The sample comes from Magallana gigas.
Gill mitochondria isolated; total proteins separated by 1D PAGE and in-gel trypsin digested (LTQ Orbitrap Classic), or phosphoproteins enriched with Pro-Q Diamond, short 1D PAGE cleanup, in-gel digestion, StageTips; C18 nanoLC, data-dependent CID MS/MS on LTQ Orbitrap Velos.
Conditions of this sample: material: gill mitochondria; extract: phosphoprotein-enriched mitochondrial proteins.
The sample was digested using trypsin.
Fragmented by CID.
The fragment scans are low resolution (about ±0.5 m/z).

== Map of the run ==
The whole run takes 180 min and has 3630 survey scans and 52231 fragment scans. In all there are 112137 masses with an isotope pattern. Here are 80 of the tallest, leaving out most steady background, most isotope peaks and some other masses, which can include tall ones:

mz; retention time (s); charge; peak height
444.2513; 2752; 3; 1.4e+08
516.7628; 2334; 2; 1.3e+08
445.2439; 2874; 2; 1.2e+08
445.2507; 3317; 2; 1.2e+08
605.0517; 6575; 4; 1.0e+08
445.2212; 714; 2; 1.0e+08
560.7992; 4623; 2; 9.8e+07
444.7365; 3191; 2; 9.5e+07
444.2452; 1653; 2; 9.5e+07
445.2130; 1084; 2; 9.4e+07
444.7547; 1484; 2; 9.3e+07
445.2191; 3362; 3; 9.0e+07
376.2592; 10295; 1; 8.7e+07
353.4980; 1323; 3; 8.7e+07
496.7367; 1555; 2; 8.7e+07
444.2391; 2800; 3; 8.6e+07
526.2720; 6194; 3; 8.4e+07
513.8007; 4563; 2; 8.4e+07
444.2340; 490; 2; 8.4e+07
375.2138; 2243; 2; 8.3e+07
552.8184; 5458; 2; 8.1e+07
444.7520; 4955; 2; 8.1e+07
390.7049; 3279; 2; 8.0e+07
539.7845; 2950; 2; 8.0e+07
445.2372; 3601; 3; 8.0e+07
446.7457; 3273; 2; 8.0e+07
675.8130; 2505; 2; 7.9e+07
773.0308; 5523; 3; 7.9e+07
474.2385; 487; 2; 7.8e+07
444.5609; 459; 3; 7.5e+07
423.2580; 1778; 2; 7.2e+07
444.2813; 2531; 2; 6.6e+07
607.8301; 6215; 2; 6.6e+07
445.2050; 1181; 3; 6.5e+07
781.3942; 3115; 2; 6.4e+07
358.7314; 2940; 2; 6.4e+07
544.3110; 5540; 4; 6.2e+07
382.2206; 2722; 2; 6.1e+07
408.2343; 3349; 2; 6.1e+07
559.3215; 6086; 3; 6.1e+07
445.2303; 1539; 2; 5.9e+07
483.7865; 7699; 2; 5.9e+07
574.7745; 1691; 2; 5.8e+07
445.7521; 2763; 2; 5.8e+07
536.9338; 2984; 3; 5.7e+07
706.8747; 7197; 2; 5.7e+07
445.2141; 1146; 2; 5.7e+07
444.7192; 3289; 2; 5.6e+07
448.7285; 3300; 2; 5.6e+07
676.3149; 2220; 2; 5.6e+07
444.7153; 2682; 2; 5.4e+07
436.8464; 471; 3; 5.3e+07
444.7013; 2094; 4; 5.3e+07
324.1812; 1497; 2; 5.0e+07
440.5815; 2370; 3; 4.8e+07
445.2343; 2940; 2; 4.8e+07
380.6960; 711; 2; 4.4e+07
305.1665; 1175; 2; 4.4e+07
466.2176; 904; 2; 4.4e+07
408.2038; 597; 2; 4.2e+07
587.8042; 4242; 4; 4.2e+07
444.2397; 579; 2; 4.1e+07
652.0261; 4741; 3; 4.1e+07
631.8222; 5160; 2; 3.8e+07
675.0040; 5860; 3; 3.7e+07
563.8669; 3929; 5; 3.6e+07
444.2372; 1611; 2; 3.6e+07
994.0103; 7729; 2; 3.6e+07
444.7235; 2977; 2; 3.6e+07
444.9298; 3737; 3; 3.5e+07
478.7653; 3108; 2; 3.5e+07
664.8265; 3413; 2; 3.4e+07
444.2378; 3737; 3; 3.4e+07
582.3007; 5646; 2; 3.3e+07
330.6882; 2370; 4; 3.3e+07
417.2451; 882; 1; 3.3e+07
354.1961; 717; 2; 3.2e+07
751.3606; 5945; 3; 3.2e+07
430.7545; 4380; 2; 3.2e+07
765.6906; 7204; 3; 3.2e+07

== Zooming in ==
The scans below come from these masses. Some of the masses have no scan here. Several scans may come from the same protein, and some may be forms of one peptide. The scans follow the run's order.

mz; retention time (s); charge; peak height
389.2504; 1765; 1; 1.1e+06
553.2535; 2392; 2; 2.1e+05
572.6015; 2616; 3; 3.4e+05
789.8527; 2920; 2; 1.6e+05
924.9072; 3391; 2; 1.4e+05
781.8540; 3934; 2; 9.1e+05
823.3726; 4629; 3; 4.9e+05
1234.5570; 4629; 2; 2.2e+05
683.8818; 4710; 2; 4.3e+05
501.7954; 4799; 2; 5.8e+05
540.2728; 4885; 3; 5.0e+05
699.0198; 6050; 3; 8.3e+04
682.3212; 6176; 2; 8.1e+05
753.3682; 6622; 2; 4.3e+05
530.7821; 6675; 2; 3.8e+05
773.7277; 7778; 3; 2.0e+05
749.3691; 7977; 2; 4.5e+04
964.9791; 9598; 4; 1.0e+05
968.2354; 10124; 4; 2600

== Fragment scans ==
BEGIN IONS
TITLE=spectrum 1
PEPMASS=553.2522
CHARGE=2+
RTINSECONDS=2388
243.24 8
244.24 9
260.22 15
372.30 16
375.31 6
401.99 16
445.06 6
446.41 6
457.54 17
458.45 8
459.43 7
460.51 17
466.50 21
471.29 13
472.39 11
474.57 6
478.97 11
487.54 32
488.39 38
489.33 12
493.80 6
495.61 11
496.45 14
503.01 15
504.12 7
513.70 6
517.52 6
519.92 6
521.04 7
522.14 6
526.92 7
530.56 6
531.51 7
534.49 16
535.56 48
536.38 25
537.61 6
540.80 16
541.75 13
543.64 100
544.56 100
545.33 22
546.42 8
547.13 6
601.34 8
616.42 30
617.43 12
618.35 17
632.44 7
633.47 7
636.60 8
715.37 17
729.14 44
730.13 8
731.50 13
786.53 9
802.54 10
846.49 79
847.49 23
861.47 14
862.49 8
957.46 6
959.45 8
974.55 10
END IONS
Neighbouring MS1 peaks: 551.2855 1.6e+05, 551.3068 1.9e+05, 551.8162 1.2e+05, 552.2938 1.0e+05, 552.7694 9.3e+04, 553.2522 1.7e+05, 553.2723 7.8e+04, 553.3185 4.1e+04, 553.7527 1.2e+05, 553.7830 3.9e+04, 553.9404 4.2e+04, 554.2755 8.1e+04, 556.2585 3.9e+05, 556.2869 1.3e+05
Possible sequences:
* MQDNEPLMK (near certain)
What each peak is: y(4) = 488.39, y(5) = 617.43, y(6) = 731.50, y(7) = 846.49, y(8) = 974.55, b(2) = 260.22, b(3) = 375.31, b(5) = 618.35, b(6) = 715.37, b(8) = 959.45, y(8)-17 = 957.46, b(2)-17 = 243.24, b(5)-17 = 601.34, b(4)-18 or y(4)-17 = 471.29, y(7) isotope = 847.49

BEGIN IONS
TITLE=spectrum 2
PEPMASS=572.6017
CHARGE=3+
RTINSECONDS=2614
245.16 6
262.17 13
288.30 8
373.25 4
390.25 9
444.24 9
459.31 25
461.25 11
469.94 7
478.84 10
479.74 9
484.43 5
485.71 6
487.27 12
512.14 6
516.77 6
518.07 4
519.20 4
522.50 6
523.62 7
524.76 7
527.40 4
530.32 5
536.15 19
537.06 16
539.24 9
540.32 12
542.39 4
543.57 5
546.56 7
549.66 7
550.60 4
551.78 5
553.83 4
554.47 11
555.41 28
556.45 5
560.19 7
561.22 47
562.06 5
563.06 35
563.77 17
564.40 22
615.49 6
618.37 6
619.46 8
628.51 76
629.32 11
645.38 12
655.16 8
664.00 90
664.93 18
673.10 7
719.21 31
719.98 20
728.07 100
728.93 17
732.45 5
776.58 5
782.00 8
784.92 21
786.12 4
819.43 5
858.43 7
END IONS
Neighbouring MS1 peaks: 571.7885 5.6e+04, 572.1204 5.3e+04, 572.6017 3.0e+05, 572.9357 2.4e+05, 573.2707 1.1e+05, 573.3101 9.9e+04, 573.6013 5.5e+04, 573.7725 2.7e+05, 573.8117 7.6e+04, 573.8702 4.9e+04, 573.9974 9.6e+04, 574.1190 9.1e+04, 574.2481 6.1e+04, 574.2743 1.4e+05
Possible sequences:
* FNQALADHSNMTNPR (near certain)
What each peak is: y(4) = 487.27, y(5) = 618.37, y(6) = 732.45, y(7) = 819.43, y(8)^2 = 478.84, y(9)^2 = 536.15, y(11)^2 = 628.51, y(12)^2 = 664.00, y(13)^2 = 728.07, y(14)^2 = 784.92, b(2) = 262.17, b(3) = 390.25, b(4) = 461.25, b(6) = 645.38, b(11)^2 = 615.49, y(11)-18^2 = 619.46, b(2)-17 = 245.16, b(4)-17 = 444.24

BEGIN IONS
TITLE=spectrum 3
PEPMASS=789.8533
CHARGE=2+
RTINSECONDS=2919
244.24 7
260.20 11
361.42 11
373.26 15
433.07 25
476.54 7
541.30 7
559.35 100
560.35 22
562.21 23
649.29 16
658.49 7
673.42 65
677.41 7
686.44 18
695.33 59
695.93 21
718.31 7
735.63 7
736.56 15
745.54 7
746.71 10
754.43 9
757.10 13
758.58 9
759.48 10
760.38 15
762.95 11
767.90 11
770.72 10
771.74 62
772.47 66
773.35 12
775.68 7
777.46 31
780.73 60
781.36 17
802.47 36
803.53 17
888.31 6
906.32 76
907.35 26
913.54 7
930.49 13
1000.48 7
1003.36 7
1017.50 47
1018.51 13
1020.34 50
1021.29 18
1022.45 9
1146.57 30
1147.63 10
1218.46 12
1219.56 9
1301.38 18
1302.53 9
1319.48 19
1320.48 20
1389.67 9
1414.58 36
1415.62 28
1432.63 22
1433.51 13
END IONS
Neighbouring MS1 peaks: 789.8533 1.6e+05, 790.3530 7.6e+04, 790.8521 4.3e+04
Possible sequences:
* (+42.01)-M(+15.99)NEESQENPTTLK (near certain)
What each peak is: y(2) = 260.20, y(3) = 361.42, y(5) = 559.35, y(6) = 673.42, y(7) = 802.47, y(8) = 930.49, y(9) = 1017.50, y(10) = 1146.57, y(12) = 1389.67, y(12)^2 = 695.33, b(3) = 433.07, b(4) = 562.21, b(5) = 649.29, b(6) = 777.46, b(7) = 906.32, b(8) = 1020.34, b(10) = 1218.46, b(11) = 1319.48, b(12) = 1432.63, y(5)-18 = 541.30, y(8)-17 = 913.54, y(9)-17 = 1000.48, y(12)-18^2 = 686.44, b(7)-18 = 888.31, b(8)-17 = 1003.36, b(12)-18 = 1414.58, precursor-18^2 = 780.73, y(5) isotope = 560.35, y(7) isotope = 803.53, b(7) isotope = 907.35, y(9) isotope = 1018.51, b(8) isotope = 1021.29, y(10) isotope = 1147.63, b(10) isotope = 1219.56, b(12)-18 isotope = 1415.62, b(12) isotope = 1433.51

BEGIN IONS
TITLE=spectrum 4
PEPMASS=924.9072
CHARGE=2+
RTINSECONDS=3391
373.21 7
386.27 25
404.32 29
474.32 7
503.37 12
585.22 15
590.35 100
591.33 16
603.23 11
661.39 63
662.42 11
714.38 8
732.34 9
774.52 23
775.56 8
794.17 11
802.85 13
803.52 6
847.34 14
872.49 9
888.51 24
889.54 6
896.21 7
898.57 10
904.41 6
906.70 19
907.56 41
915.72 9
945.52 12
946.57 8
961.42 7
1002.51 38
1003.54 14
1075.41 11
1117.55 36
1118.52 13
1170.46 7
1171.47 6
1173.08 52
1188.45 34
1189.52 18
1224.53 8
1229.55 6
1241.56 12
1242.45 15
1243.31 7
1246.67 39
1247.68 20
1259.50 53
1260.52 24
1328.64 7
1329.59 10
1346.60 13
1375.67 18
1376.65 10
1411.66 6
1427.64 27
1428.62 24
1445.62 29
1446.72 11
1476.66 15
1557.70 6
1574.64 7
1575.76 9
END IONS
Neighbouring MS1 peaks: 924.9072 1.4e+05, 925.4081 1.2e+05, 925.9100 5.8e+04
Possible sequences:
* DEQTEEDGGNLASVEQK (near certain)
What each peak is: y(3) = 404.32, y(4) = 503.37, y(5) = 590.35, y(6) = 661.39, y(7) = 774.52, y(8) = 888.51, y(9) = 945.52, y(10) = 1002.51, y(11) = 1117.55, y(12) = 1246.67, y(13) = 1375.67, y(14) = 1476.66, y(15)^2 = 802.85, b(3) = 373.21, b(4) = 474.32, b(5) = 603.23, b(6) = 732.34, b(7) = 847.34, b(8) = 904.41, b(9) = 961.42, b(10) = 1075.41, b(11) = 1188.45, b(12) = 1259.50, b(13) = 1346.60, b(14) = 1445.62, b(15) = 1574.64, y(3)-18 = 386.27, y(12)-17 = 1229.55, b(5)-18 = 585.22, b(6)-18 = 714.38, b(11)-18 = 1170.46, b(12)-18 = 1241.56, b(12)-17 = 1242.45, b(13)-18 = 1328.64, b(13)-17 = 1329.59, b(14)-18 = 1427.64, b(15)-17 = 1557.70, y(5) isotope = 591.33, y(6) isotope = 662.42, y(7) isotope = 775.56, y(8) isotope = 889.54, y(9) isotope = 946.57, y(10) isotope = 1003.54, y(11) isotope = 1118.52, b(11) isotope = 1189.52, b(12)-17 isotope = 1243.31, y(12) isotope = 1247.68, b(12) isotope = 1260.52, y(13) isotope = 1376.65, b(14) isotope = 1446.72

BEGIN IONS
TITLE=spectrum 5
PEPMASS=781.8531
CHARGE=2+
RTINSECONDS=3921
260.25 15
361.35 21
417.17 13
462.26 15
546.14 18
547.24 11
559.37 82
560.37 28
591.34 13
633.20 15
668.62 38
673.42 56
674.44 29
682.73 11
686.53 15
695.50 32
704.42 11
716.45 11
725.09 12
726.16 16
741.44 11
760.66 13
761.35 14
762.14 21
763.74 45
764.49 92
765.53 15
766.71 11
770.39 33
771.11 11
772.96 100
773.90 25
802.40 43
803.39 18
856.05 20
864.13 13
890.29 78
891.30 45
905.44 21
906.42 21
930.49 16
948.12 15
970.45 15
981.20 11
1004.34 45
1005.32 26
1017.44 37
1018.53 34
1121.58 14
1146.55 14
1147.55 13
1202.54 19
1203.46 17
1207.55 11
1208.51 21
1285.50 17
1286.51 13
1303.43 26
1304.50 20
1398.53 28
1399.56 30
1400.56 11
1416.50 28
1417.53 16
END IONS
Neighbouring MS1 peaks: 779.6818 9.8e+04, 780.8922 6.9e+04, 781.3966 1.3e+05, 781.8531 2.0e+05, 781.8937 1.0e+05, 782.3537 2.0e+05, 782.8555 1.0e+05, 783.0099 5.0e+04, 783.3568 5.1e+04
Against scan 3, this peptide measures about 16.00 Da lighter. Recurring here: scan 3's y(3), y(5), y(6), y(7), y(8), y(9), y(10) and y(12)^2. Shifted by that mass: scan 3's b(3) to 417.17, b(4) to 546.14, b(5) to 633.20, b(6) to 761.35, b(7) to 890.29.
Possible sequences:
* (+42.01)-MNEESQENPTTLK (near certain)
What each peak is: y(2) = 260.25, y(3) = 361.35, y(4) = 462.26, y(5) = 559.37, y(6) = 673.42, y(7) = 802.40, y(8) = 930.49, y(9) = 1017.44, y(10) = 1146.55, y(12)^2 = 695.50, b(3) = 417.17, b(4) = 546.14, b(5) = 633.20, b(6) = 761.35, b(7) = 890.29, b(8) = 1004.34, b(10) = 1202.54, b(11) = 1303.43, b(12) = 1416.50, b(11)-18 = 1285.50, b(12)-18 = 1398.53, b(12)-17 = 1399.56, precursor-18^2 = 772.96, y(5) isotope = 560.37, y(6) isotope = 674.44, y(7) isotope = 803.39, b(7) isotope = 891.30, b(8) isotope = 1005.32, y(10) isotope = 1147.55, b(10) isotope = 1203.46, b(11)-18 isotope = 1286.51, b(11) isotope = 1304.50, b(12)-17 isotope = 1400.56, b(12) isotope = 1417.53

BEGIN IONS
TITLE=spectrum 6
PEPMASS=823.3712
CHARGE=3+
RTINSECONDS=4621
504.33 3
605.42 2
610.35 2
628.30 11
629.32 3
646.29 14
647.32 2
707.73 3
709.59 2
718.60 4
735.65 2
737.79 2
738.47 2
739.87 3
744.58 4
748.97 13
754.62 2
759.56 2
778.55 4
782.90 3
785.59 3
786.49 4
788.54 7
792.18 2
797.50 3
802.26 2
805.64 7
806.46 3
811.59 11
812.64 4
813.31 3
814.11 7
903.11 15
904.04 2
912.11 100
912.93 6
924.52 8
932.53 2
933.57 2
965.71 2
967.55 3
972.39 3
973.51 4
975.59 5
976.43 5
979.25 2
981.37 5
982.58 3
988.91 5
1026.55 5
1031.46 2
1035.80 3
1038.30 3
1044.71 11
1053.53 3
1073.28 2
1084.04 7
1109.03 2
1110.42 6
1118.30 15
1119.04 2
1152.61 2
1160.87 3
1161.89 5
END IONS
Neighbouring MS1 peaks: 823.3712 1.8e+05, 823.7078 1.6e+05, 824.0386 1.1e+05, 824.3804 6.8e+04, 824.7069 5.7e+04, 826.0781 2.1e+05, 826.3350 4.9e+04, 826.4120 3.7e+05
Possible sequences:
* STIDTQPTQGTEGGGGGGEDELFSK (near certain)
What each peak is: y(6) = 738.47, y(8) = 924.52, y(9) = 981.37, y(16)^2 = 748.97, y(19)^2 = 912.11, b(6) = 646.29, b(9) = 972.39, b(22)^2 = 1044.71, b(23)^2 = 1118.30, y(19)-18^2 = 903.11, b(6)-18 = 628.30, b(6) isotope = 647.32

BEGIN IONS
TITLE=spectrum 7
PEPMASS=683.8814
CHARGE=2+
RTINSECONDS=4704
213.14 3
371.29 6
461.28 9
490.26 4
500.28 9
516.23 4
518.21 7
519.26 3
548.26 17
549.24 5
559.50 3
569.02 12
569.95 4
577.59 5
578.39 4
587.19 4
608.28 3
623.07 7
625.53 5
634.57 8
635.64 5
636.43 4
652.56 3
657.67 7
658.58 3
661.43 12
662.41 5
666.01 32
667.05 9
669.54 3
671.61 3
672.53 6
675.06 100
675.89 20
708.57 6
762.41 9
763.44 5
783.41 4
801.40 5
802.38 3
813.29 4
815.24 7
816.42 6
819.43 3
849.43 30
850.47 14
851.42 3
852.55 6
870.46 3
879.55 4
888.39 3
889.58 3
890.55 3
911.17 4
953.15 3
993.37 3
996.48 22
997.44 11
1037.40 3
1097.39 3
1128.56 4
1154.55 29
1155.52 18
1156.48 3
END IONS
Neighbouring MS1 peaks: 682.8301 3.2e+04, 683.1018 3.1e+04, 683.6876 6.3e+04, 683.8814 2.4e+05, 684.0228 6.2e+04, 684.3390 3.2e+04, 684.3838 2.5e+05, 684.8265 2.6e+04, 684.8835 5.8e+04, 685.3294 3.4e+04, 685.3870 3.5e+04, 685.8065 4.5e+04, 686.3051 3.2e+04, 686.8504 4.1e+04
Possible sequences:
* VLGTFSTISNTVK (near certain)
What each peak is: y(4) = 461.28, y(5) = 548.26, y(6) = 661.43, y(7) = 762.41, y(8) = 849.43, y(9) = 996.48, y(11) = 1154.55, b(2) = 213.14, b(4) = 371.29, b(5) = 518.21, b(8) = 819.43, y(11)-18^2 = 569.02, b(5)-18 = 500.28, b(6)-18 = 587.19, b(8)-18 = 801.40, b(9)-18 = 888.39, a(5) = 490.26, precursor-18^2 = 675.06, b(5) isotope = 519.26, y(6) isotope = 662.41, y(7) isotope = 763.44, y(8) isotope = 850.47, y(9) isotope = 997.44, y(11) isotope = 1155.52

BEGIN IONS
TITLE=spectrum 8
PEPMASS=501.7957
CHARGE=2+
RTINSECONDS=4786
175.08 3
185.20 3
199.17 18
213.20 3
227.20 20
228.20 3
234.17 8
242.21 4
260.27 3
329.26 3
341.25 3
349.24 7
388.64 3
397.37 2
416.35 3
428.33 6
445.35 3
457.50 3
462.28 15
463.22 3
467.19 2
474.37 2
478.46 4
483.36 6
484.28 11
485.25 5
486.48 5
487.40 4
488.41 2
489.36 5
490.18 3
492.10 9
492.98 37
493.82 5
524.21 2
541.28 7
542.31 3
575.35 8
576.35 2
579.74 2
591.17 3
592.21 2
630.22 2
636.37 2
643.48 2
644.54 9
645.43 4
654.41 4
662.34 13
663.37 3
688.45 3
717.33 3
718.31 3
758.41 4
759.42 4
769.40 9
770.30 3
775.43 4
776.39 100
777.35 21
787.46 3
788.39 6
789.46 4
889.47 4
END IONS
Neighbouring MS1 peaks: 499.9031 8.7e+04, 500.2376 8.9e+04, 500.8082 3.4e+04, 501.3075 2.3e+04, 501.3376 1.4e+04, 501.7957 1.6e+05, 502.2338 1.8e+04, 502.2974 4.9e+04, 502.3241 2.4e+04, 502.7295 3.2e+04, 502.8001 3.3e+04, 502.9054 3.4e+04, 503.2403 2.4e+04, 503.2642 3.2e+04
Possible sequences:
* LLNSLLDSK (near certain)
What each peak is: y(2) = 234.17, y(3) = 349.24, y(4) = 462.28, y(5) = 575.35, y(6) = 662.34, y(7) = 776.39, y(8) = 889.47, b(2) = 227.20, b(3) = 341.25, b(4) = 428.33, b(5) = 541.28, b(6) = 654.41, b(7) = 769.40, y(7)-18 = 758.41, b(6)-18 = 636.37, a(2) = 199.17, precursor-18^2 = 492.98, y(4) isotope = 463.22, b(5) isotope = 542.31, y(5) isotope = 576.35, y(6) isotope = 663.37, b(7) isotope = 770.30, y(7) isotope = 777.35

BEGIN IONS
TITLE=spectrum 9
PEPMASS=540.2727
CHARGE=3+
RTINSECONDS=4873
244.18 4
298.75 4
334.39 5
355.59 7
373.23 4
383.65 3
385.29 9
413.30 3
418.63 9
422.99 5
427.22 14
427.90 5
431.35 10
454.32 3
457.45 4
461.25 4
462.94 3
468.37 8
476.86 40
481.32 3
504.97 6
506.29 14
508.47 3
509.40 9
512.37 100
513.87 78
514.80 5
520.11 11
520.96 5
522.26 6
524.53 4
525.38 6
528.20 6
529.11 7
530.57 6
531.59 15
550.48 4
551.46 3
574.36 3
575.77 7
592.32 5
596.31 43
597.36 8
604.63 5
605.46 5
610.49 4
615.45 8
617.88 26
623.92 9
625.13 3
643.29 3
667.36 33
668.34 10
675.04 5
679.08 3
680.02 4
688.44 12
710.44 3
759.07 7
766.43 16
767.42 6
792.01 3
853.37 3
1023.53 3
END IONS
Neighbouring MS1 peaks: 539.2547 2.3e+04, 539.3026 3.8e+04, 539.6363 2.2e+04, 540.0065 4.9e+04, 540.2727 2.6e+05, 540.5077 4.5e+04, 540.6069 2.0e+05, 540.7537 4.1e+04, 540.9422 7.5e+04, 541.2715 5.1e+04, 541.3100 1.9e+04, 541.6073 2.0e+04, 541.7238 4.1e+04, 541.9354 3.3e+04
Possible sequences:
* IRDPNPC(+57.02)VFFEPK (near certain)
What each peak is: y(2) = 244.18, y(3) = 373.23, y(5) = 667.36, y(6) = 766.43, y(8) = 1023.53, y(8)^2 = 512.37, y(10)^2 = 617.88, b(3) = 385.29, b(5) = 596.31, b(7) = 853.37, b(7)^2 = 427.22, b(8)^2 = 476.86, b(10)^2 = 623.92, b(11)^2 = 688.44, b(7)-18^2 or b(7)-17^2 = 418.63, b(5) isotope = 597.36, y(5) isotope = 668.34, y(6) isotope = 767.42

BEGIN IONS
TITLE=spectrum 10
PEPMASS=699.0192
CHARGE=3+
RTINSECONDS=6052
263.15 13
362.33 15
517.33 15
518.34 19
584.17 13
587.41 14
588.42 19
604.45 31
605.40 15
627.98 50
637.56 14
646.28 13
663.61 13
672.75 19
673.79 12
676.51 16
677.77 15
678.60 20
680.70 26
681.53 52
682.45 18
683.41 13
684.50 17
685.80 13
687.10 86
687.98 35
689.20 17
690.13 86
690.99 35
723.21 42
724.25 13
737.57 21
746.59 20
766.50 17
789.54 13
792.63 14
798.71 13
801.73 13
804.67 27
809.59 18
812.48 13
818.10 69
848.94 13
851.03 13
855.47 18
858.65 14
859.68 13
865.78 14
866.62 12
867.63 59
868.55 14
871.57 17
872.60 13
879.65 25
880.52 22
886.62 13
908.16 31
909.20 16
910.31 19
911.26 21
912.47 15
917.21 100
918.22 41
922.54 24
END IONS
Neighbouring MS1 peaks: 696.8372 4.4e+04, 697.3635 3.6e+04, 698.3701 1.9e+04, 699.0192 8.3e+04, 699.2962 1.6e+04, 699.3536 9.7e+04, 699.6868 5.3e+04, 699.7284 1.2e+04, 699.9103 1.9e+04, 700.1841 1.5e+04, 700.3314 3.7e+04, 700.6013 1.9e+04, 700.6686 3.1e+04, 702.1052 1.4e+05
Possible sequences:
* VYVVGTAHFSTESLNDVTR (near certain)
What each peak is: y(5) = 604.45, y(7) = 804.67, y(14)^2 = 789.54, y(15)^2 = 818.10, y(16)^2 = 867.63, y(17)^2 = 917.21, b(2) = 263.15, b(3) = 362.33, b(13)^2 = 690.13, b(14)^2 = 746.59, y(5)-17 = 587.41, y(5) isotope = 605.40

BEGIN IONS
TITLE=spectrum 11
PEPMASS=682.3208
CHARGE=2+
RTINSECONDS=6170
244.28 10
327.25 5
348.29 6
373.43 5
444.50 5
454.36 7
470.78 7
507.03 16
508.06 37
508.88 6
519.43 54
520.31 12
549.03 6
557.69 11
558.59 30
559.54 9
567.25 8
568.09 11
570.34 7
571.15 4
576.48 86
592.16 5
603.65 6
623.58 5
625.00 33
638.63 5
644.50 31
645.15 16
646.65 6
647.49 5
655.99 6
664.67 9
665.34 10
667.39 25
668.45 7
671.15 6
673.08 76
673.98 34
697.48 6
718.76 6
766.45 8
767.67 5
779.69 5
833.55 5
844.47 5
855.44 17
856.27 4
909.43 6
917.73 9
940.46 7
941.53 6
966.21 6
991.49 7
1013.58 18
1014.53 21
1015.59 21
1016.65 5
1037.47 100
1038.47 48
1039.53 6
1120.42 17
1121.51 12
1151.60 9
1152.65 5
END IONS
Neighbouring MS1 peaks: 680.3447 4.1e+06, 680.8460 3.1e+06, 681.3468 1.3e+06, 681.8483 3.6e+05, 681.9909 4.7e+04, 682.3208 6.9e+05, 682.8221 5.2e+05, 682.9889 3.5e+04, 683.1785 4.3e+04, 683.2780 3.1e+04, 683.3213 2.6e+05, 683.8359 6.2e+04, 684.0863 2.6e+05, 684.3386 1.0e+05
Relative to scan 9, this peptide measures about 255.17 Da lighter. The peaks in common include that scan's y(2), y(5) and y(6).
Possible sequences:
* DPNPC(+71.04)VFFEPK (very likely)
What each peak is: y(2) = 244.28, y(5) = 667.39, y(6) = 766.45, y(7) = 940.46, y(7)^2 = 470.78, y(8) = 1037.47, y(8)^2 = 519.43, y(9) = 1151.60, y(9)^2 = 576.48, y(10)^2 = 625.00, b(3) = 327.25, b(6) = 697.48, b(7) = 844.47, b(8) = 991.49, b(9) = 1120.42, y(9)-18^2 = 567.25, a(5) = 570.34, precursor-18^2 = 673.08, y(5) isotope = 668.45, y(8) isotope = 1038.47, b(9) isotope = 1121.51, y(9) isotope = 1152.65

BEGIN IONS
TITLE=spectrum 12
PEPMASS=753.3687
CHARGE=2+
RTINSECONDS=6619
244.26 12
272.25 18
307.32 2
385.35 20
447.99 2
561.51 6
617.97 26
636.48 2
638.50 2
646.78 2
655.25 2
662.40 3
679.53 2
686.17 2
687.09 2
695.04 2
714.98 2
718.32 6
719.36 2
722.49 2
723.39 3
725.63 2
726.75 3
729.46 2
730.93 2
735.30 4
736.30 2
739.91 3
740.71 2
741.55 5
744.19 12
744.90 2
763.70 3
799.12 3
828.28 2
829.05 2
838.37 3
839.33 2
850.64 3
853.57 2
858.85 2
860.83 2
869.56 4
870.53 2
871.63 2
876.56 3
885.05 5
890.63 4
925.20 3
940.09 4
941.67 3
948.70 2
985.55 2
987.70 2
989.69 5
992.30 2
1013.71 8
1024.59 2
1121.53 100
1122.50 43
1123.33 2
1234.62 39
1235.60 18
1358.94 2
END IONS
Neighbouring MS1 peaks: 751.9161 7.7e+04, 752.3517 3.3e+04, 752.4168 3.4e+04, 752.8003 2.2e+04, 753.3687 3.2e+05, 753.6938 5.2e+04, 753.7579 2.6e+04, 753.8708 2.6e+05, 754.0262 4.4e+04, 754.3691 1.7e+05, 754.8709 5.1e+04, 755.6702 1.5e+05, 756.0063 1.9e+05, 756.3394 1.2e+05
Possible sequences:
* (+57.02)-TILPWDSDTIC(+57.02)K (toss-up)
What each peak is: y(5) = 636.48, y(6) = 723.39, y(7) = 838.37, y(8) = 1024.59, y(9) = 1121.53, y(9)^2 = 561.51, y(10) = 1234.62, y(10)^2 = 617.97, b(2) = 272.25, b(3) = 385.35, b(8) = 985.55, a(2) = 244.26, precursor-18^2 = 744.19, y(7) isotope = 839.33, y(9) isotope = 1122.50, y(10) isotope = 1235.60

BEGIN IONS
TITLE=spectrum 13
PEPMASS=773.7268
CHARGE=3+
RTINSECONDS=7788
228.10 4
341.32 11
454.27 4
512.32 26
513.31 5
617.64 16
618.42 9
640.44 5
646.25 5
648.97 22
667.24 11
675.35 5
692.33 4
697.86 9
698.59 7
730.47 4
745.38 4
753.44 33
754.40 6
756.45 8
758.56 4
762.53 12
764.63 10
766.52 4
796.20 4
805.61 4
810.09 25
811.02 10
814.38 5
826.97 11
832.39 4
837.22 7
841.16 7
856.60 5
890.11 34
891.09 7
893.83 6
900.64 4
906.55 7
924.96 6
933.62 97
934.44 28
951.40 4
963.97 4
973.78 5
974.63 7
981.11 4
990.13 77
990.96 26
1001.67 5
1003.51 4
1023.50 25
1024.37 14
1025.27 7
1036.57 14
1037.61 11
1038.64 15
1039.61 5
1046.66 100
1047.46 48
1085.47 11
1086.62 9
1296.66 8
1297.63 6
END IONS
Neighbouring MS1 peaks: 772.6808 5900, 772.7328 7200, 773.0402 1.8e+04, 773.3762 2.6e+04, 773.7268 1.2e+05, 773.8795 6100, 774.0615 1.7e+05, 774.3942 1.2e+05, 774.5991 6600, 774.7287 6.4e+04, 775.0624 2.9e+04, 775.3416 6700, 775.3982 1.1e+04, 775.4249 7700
Compared with scan 9, this peptide measures about 700.36 Da heavier. Shared peaks include that scan's y(5), y(6), y(8), y(8)^2 and y(10)^2. Moved by the same mass, divided by the ion's charge: scan 9's b(3) to 1085.47 (b(9) here), b(5) to 1296.66 (b(11) here), b(8)^2 to 826.97 (b(14)^2 here), b(11)^2 to 1038.64 (b(17)^2 here).
Possible sequences:
* (+57.02)-GLLLSC(+57.02)IRDPNPC(+57.02)VFFEPK (likely)
What each peak is: y(5) = 667.24, y(6) = 766.52, y(8) = 1023.50, y(8)^2 = 512.32, y(10)^2 = 617.64, y(11)^2 = 675.35, y(12)^2 = 753.44, y(13)^2 = 810.09, y(14)^2 = 890.11, y(15)^2 = 933.62, y(16)^2 = 990.13, y(17)^2 = 1046.66, b(2) = 228.10, b(3) = 341.32, b(4) = 454.27, b(7) = 814.38, b(9) = 1085.47, b(11) = 1296.66, b(11)^2 = 648.97, b(12)^2 = 697.86, b(14)^2 = 826.97, b(15)^2 = 900.64, b(17)^2 = 1038.64, y(8) isotope = 1024.37, b(9) isotope = 1086.62, b(11) isotope = 1297.63

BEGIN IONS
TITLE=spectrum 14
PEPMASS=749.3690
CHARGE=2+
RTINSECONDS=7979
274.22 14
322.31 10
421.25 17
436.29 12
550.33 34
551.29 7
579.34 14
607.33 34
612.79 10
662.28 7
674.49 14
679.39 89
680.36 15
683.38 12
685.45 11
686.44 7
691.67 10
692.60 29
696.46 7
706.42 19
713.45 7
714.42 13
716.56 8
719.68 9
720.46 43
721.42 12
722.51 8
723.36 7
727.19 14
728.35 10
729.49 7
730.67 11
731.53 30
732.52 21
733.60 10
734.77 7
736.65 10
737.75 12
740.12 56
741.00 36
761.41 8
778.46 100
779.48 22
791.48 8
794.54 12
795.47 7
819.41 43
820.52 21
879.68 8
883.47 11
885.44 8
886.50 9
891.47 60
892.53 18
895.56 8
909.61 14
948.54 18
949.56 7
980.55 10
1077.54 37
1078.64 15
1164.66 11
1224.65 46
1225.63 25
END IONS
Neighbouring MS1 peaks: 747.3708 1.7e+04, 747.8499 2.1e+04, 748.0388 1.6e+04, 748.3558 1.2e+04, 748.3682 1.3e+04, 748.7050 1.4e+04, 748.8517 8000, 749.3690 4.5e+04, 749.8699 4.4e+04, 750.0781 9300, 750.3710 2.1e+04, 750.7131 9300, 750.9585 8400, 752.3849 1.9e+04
Possible sequences:
* IC(+57.02)FWLVENNFR (near certain)
What each peak is: y(2) = 322.31, y(3) = 436.29, y(4) = 550.33, y(5) = 679.39, y(6) = 778.46, y(7) = 891.47, y(8) = 1077.54, y(9) = 1224.65, y(9)^2 = 612.79, b(2) = 274.22, b(3) = 421.25, b(4) = 607.33, b(5) = 720.46, b(6) = 819.41, b(7) = 948.54, y(5)-17 = 662.28, y(6)-17 = 761.41, a(4) = 579.34, a(6) = 791.48, precursor-18^2 = 740.12, y(4) isotope = 551.29, y(5) isotope = 680.36, b(5) isotope = 721.42, y(6) isotope = 779.48, b(6) isotope = 820.52, y(7) isotope = 892.53, b(7) isotope = 949.56, y(8) isotope = 1078.64, y(9) isotope = 1225.63

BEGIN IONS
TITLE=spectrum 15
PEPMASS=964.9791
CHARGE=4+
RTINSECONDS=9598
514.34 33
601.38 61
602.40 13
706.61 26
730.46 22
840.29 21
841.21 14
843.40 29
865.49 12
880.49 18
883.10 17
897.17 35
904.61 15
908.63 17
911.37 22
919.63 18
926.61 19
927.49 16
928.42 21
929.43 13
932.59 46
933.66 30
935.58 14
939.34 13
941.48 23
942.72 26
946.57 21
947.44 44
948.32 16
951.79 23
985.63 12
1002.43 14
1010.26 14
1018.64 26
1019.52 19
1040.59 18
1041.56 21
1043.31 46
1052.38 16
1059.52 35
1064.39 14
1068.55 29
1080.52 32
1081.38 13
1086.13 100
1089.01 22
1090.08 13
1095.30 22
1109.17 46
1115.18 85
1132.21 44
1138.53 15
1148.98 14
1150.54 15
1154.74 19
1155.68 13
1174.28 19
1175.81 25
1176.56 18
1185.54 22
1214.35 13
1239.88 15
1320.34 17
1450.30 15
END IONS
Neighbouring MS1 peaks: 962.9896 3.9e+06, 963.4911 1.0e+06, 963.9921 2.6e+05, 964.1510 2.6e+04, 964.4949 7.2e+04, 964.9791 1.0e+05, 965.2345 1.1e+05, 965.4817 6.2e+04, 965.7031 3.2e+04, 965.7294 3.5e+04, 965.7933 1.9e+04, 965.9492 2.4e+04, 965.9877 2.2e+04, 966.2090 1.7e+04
Possible sequences:
* LLVAHEATHTMGFAAEIAATVQSEC(+57.02)FLNLESPIER at M+1 (toss-up)
* LLVAHEATHTMGFAAEIAATVQSEC(+57.02)FLN(+0.98)LESPIER (long shot)
The extra dalton could be deamidation or an isotope peak.
What each peak is, taking the likeliest candidate: y(4) = 514.34, y(5) = 601.38, y(6) = 730.46, y(7) = 843.40, y(19)^2 = 1089.01, b(17)^2 = 897.17, b(18)^2 = 932.59, b(20)^2 = 1018.64, b(21)^2 = 1068.55, b(22)^2 = 1132.21, b(23)^2 = 1175.81, b(25)^2 = 1320.34, b(27)^2 = 1450.30, b(29)^3 = 1043.31, b(30)^3 = 1086.13, b(31)^3 = 1115.18, y(5) isotope = 602.40

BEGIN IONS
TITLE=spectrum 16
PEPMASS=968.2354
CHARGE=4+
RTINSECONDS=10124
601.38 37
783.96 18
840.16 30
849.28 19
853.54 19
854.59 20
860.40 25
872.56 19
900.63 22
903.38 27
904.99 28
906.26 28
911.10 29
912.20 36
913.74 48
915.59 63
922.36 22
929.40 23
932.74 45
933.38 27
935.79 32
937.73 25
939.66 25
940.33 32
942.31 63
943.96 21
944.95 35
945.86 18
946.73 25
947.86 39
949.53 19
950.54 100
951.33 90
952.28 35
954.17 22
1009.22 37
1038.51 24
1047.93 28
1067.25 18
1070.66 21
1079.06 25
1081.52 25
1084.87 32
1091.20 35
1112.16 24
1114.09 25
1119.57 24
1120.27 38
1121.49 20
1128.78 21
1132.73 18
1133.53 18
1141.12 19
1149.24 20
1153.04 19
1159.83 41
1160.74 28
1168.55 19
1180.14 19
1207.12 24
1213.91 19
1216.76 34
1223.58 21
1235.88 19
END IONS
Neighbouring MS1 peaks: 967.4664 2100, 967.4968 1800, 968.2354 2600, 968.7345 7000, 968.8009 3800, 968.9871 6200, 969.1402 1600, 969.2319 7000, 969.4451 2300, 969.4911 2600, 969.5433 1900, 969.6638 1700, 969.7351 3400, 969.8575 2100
Possible sequences: no reliable match

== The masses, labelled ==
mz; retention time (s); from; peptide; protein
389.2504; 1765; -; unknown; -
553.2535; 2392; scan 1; MQDNEPLMK; SRP54-type proteins GTP-binding domain-containing protein (A0A8W8LK10)
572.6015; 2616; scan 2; FNQALADHSNMTNPR; SRP54-type proteins GTP-binding domain-containing protein (A0A8W8LK10)
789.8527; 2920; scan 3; (+42.01)-M(+15.99)NEESQENPTTLK; TraB domain-containing protein (A0A8W8M6V3)
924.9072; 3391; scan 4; DEQTEEDGGNLASVEQK; TraB domain-containing protein (A0A8W8M6V3)
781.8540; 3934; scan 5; (+42.01)-MNEESQENPTTLK; TraB domain-containing protein (A0A8W8M6V3)
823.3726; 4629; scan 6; STIDTQPTQGTEGGGGGGEDELFSK; Small ribosomal subunit protein uS10m (A0A8W8I2Z4)
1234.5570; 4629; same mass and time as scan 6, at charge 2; STIDTQPTQGTEGGGGGGEDELFSK; Small ribosomal subunit protein uS10m (A0A8W8I2Z4)
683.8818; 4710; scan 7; VLGTFSTISNTVK; SRP54-type proteins GTP-binding domain-containing protein (A0A8W8LK10)
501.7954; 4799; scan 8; LLNSLLDSK; Small ribosomal subunit protein uS10m (A0A8W8I2Z4)
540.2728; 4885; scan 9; IRDPNPC(+57.02)VFFEPK; 2-oxoisovalerate dehydrogenase subunit beta, mitochondrial (K1QL54)
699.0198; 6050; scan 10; VYVVGTAHFSTESLNDVTR; TraB domain-containing protein (A0A8W8M6V3)
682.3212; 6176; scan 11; DPNPC(+71.04)VFFEPK; 2-oxoisovalerate dehydrogenase subunit beta, mitochondrial (K1QL54)
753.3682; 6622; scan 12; (+57.02)-TILPWDSDTIC(+57.02)K (uncertain); 2-oxoisovalerate dehydrogenase subunit beta, mitochondrial (K1QL54), if the peptide is right
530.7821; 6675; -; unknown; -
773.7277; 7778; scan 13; (+57.02)-GLLLSC(+57.02)IRDPNPC(+57.02)VFFEPK (uncertain); 2-oxoisovalerate dehydrogenase subunit beta, mitochondrial (K1QL54), if the peptide is right
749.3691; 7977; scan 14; IC(+57.02)FWLVENNFR; SRP54-type proteins GTP-binding domain-containing protein (A0A8W8LK10)
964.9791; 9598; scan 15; LLVAHEATHTMGFAAEIAATVQSEC(+57.02)FLNLESPIER at M+1 (uncertain); 2-oxoisovalerate dehydrogenase subunit beta, mitochondrial (K1QL54)
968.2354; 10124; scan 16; unknown; -

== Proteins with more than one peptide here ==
- Scans 1, 2, 7 and 14: 4 peptides of SRP54-type proteins GTP-binding domain-containing protein (A0A8W8LK10, Magallana gigas). These scans cover residues 380-392, 444-454, 531-539 and 572-586 of its 644 residues.
- Scans 3, 4, 5 and 10: 3 peptides of TraB domain-containing protein (A0A8W8M6V3, Magallana gigas). These scans cover residues 28-40, 46-62 and 127-145 of its 407 residues.
- Scans 6 and 8: 2 peptides of Small ribosomal subunit protein uS10m (A0A8W8I2Z4, Magallana gigas). These scans cover residues 51-75 and 232-240 of its 382 residues.
- Scans 9, 11 and 15: 3 peptides of 2-oxoisovalerate dehydrogenase subunit beta, mitochondrial (CGI_10011089, K1QL54, Magallana gigas). These scans cover residues 212-224 and 328-362 of its 395 residues. Scans 12 and 13 may belong here too.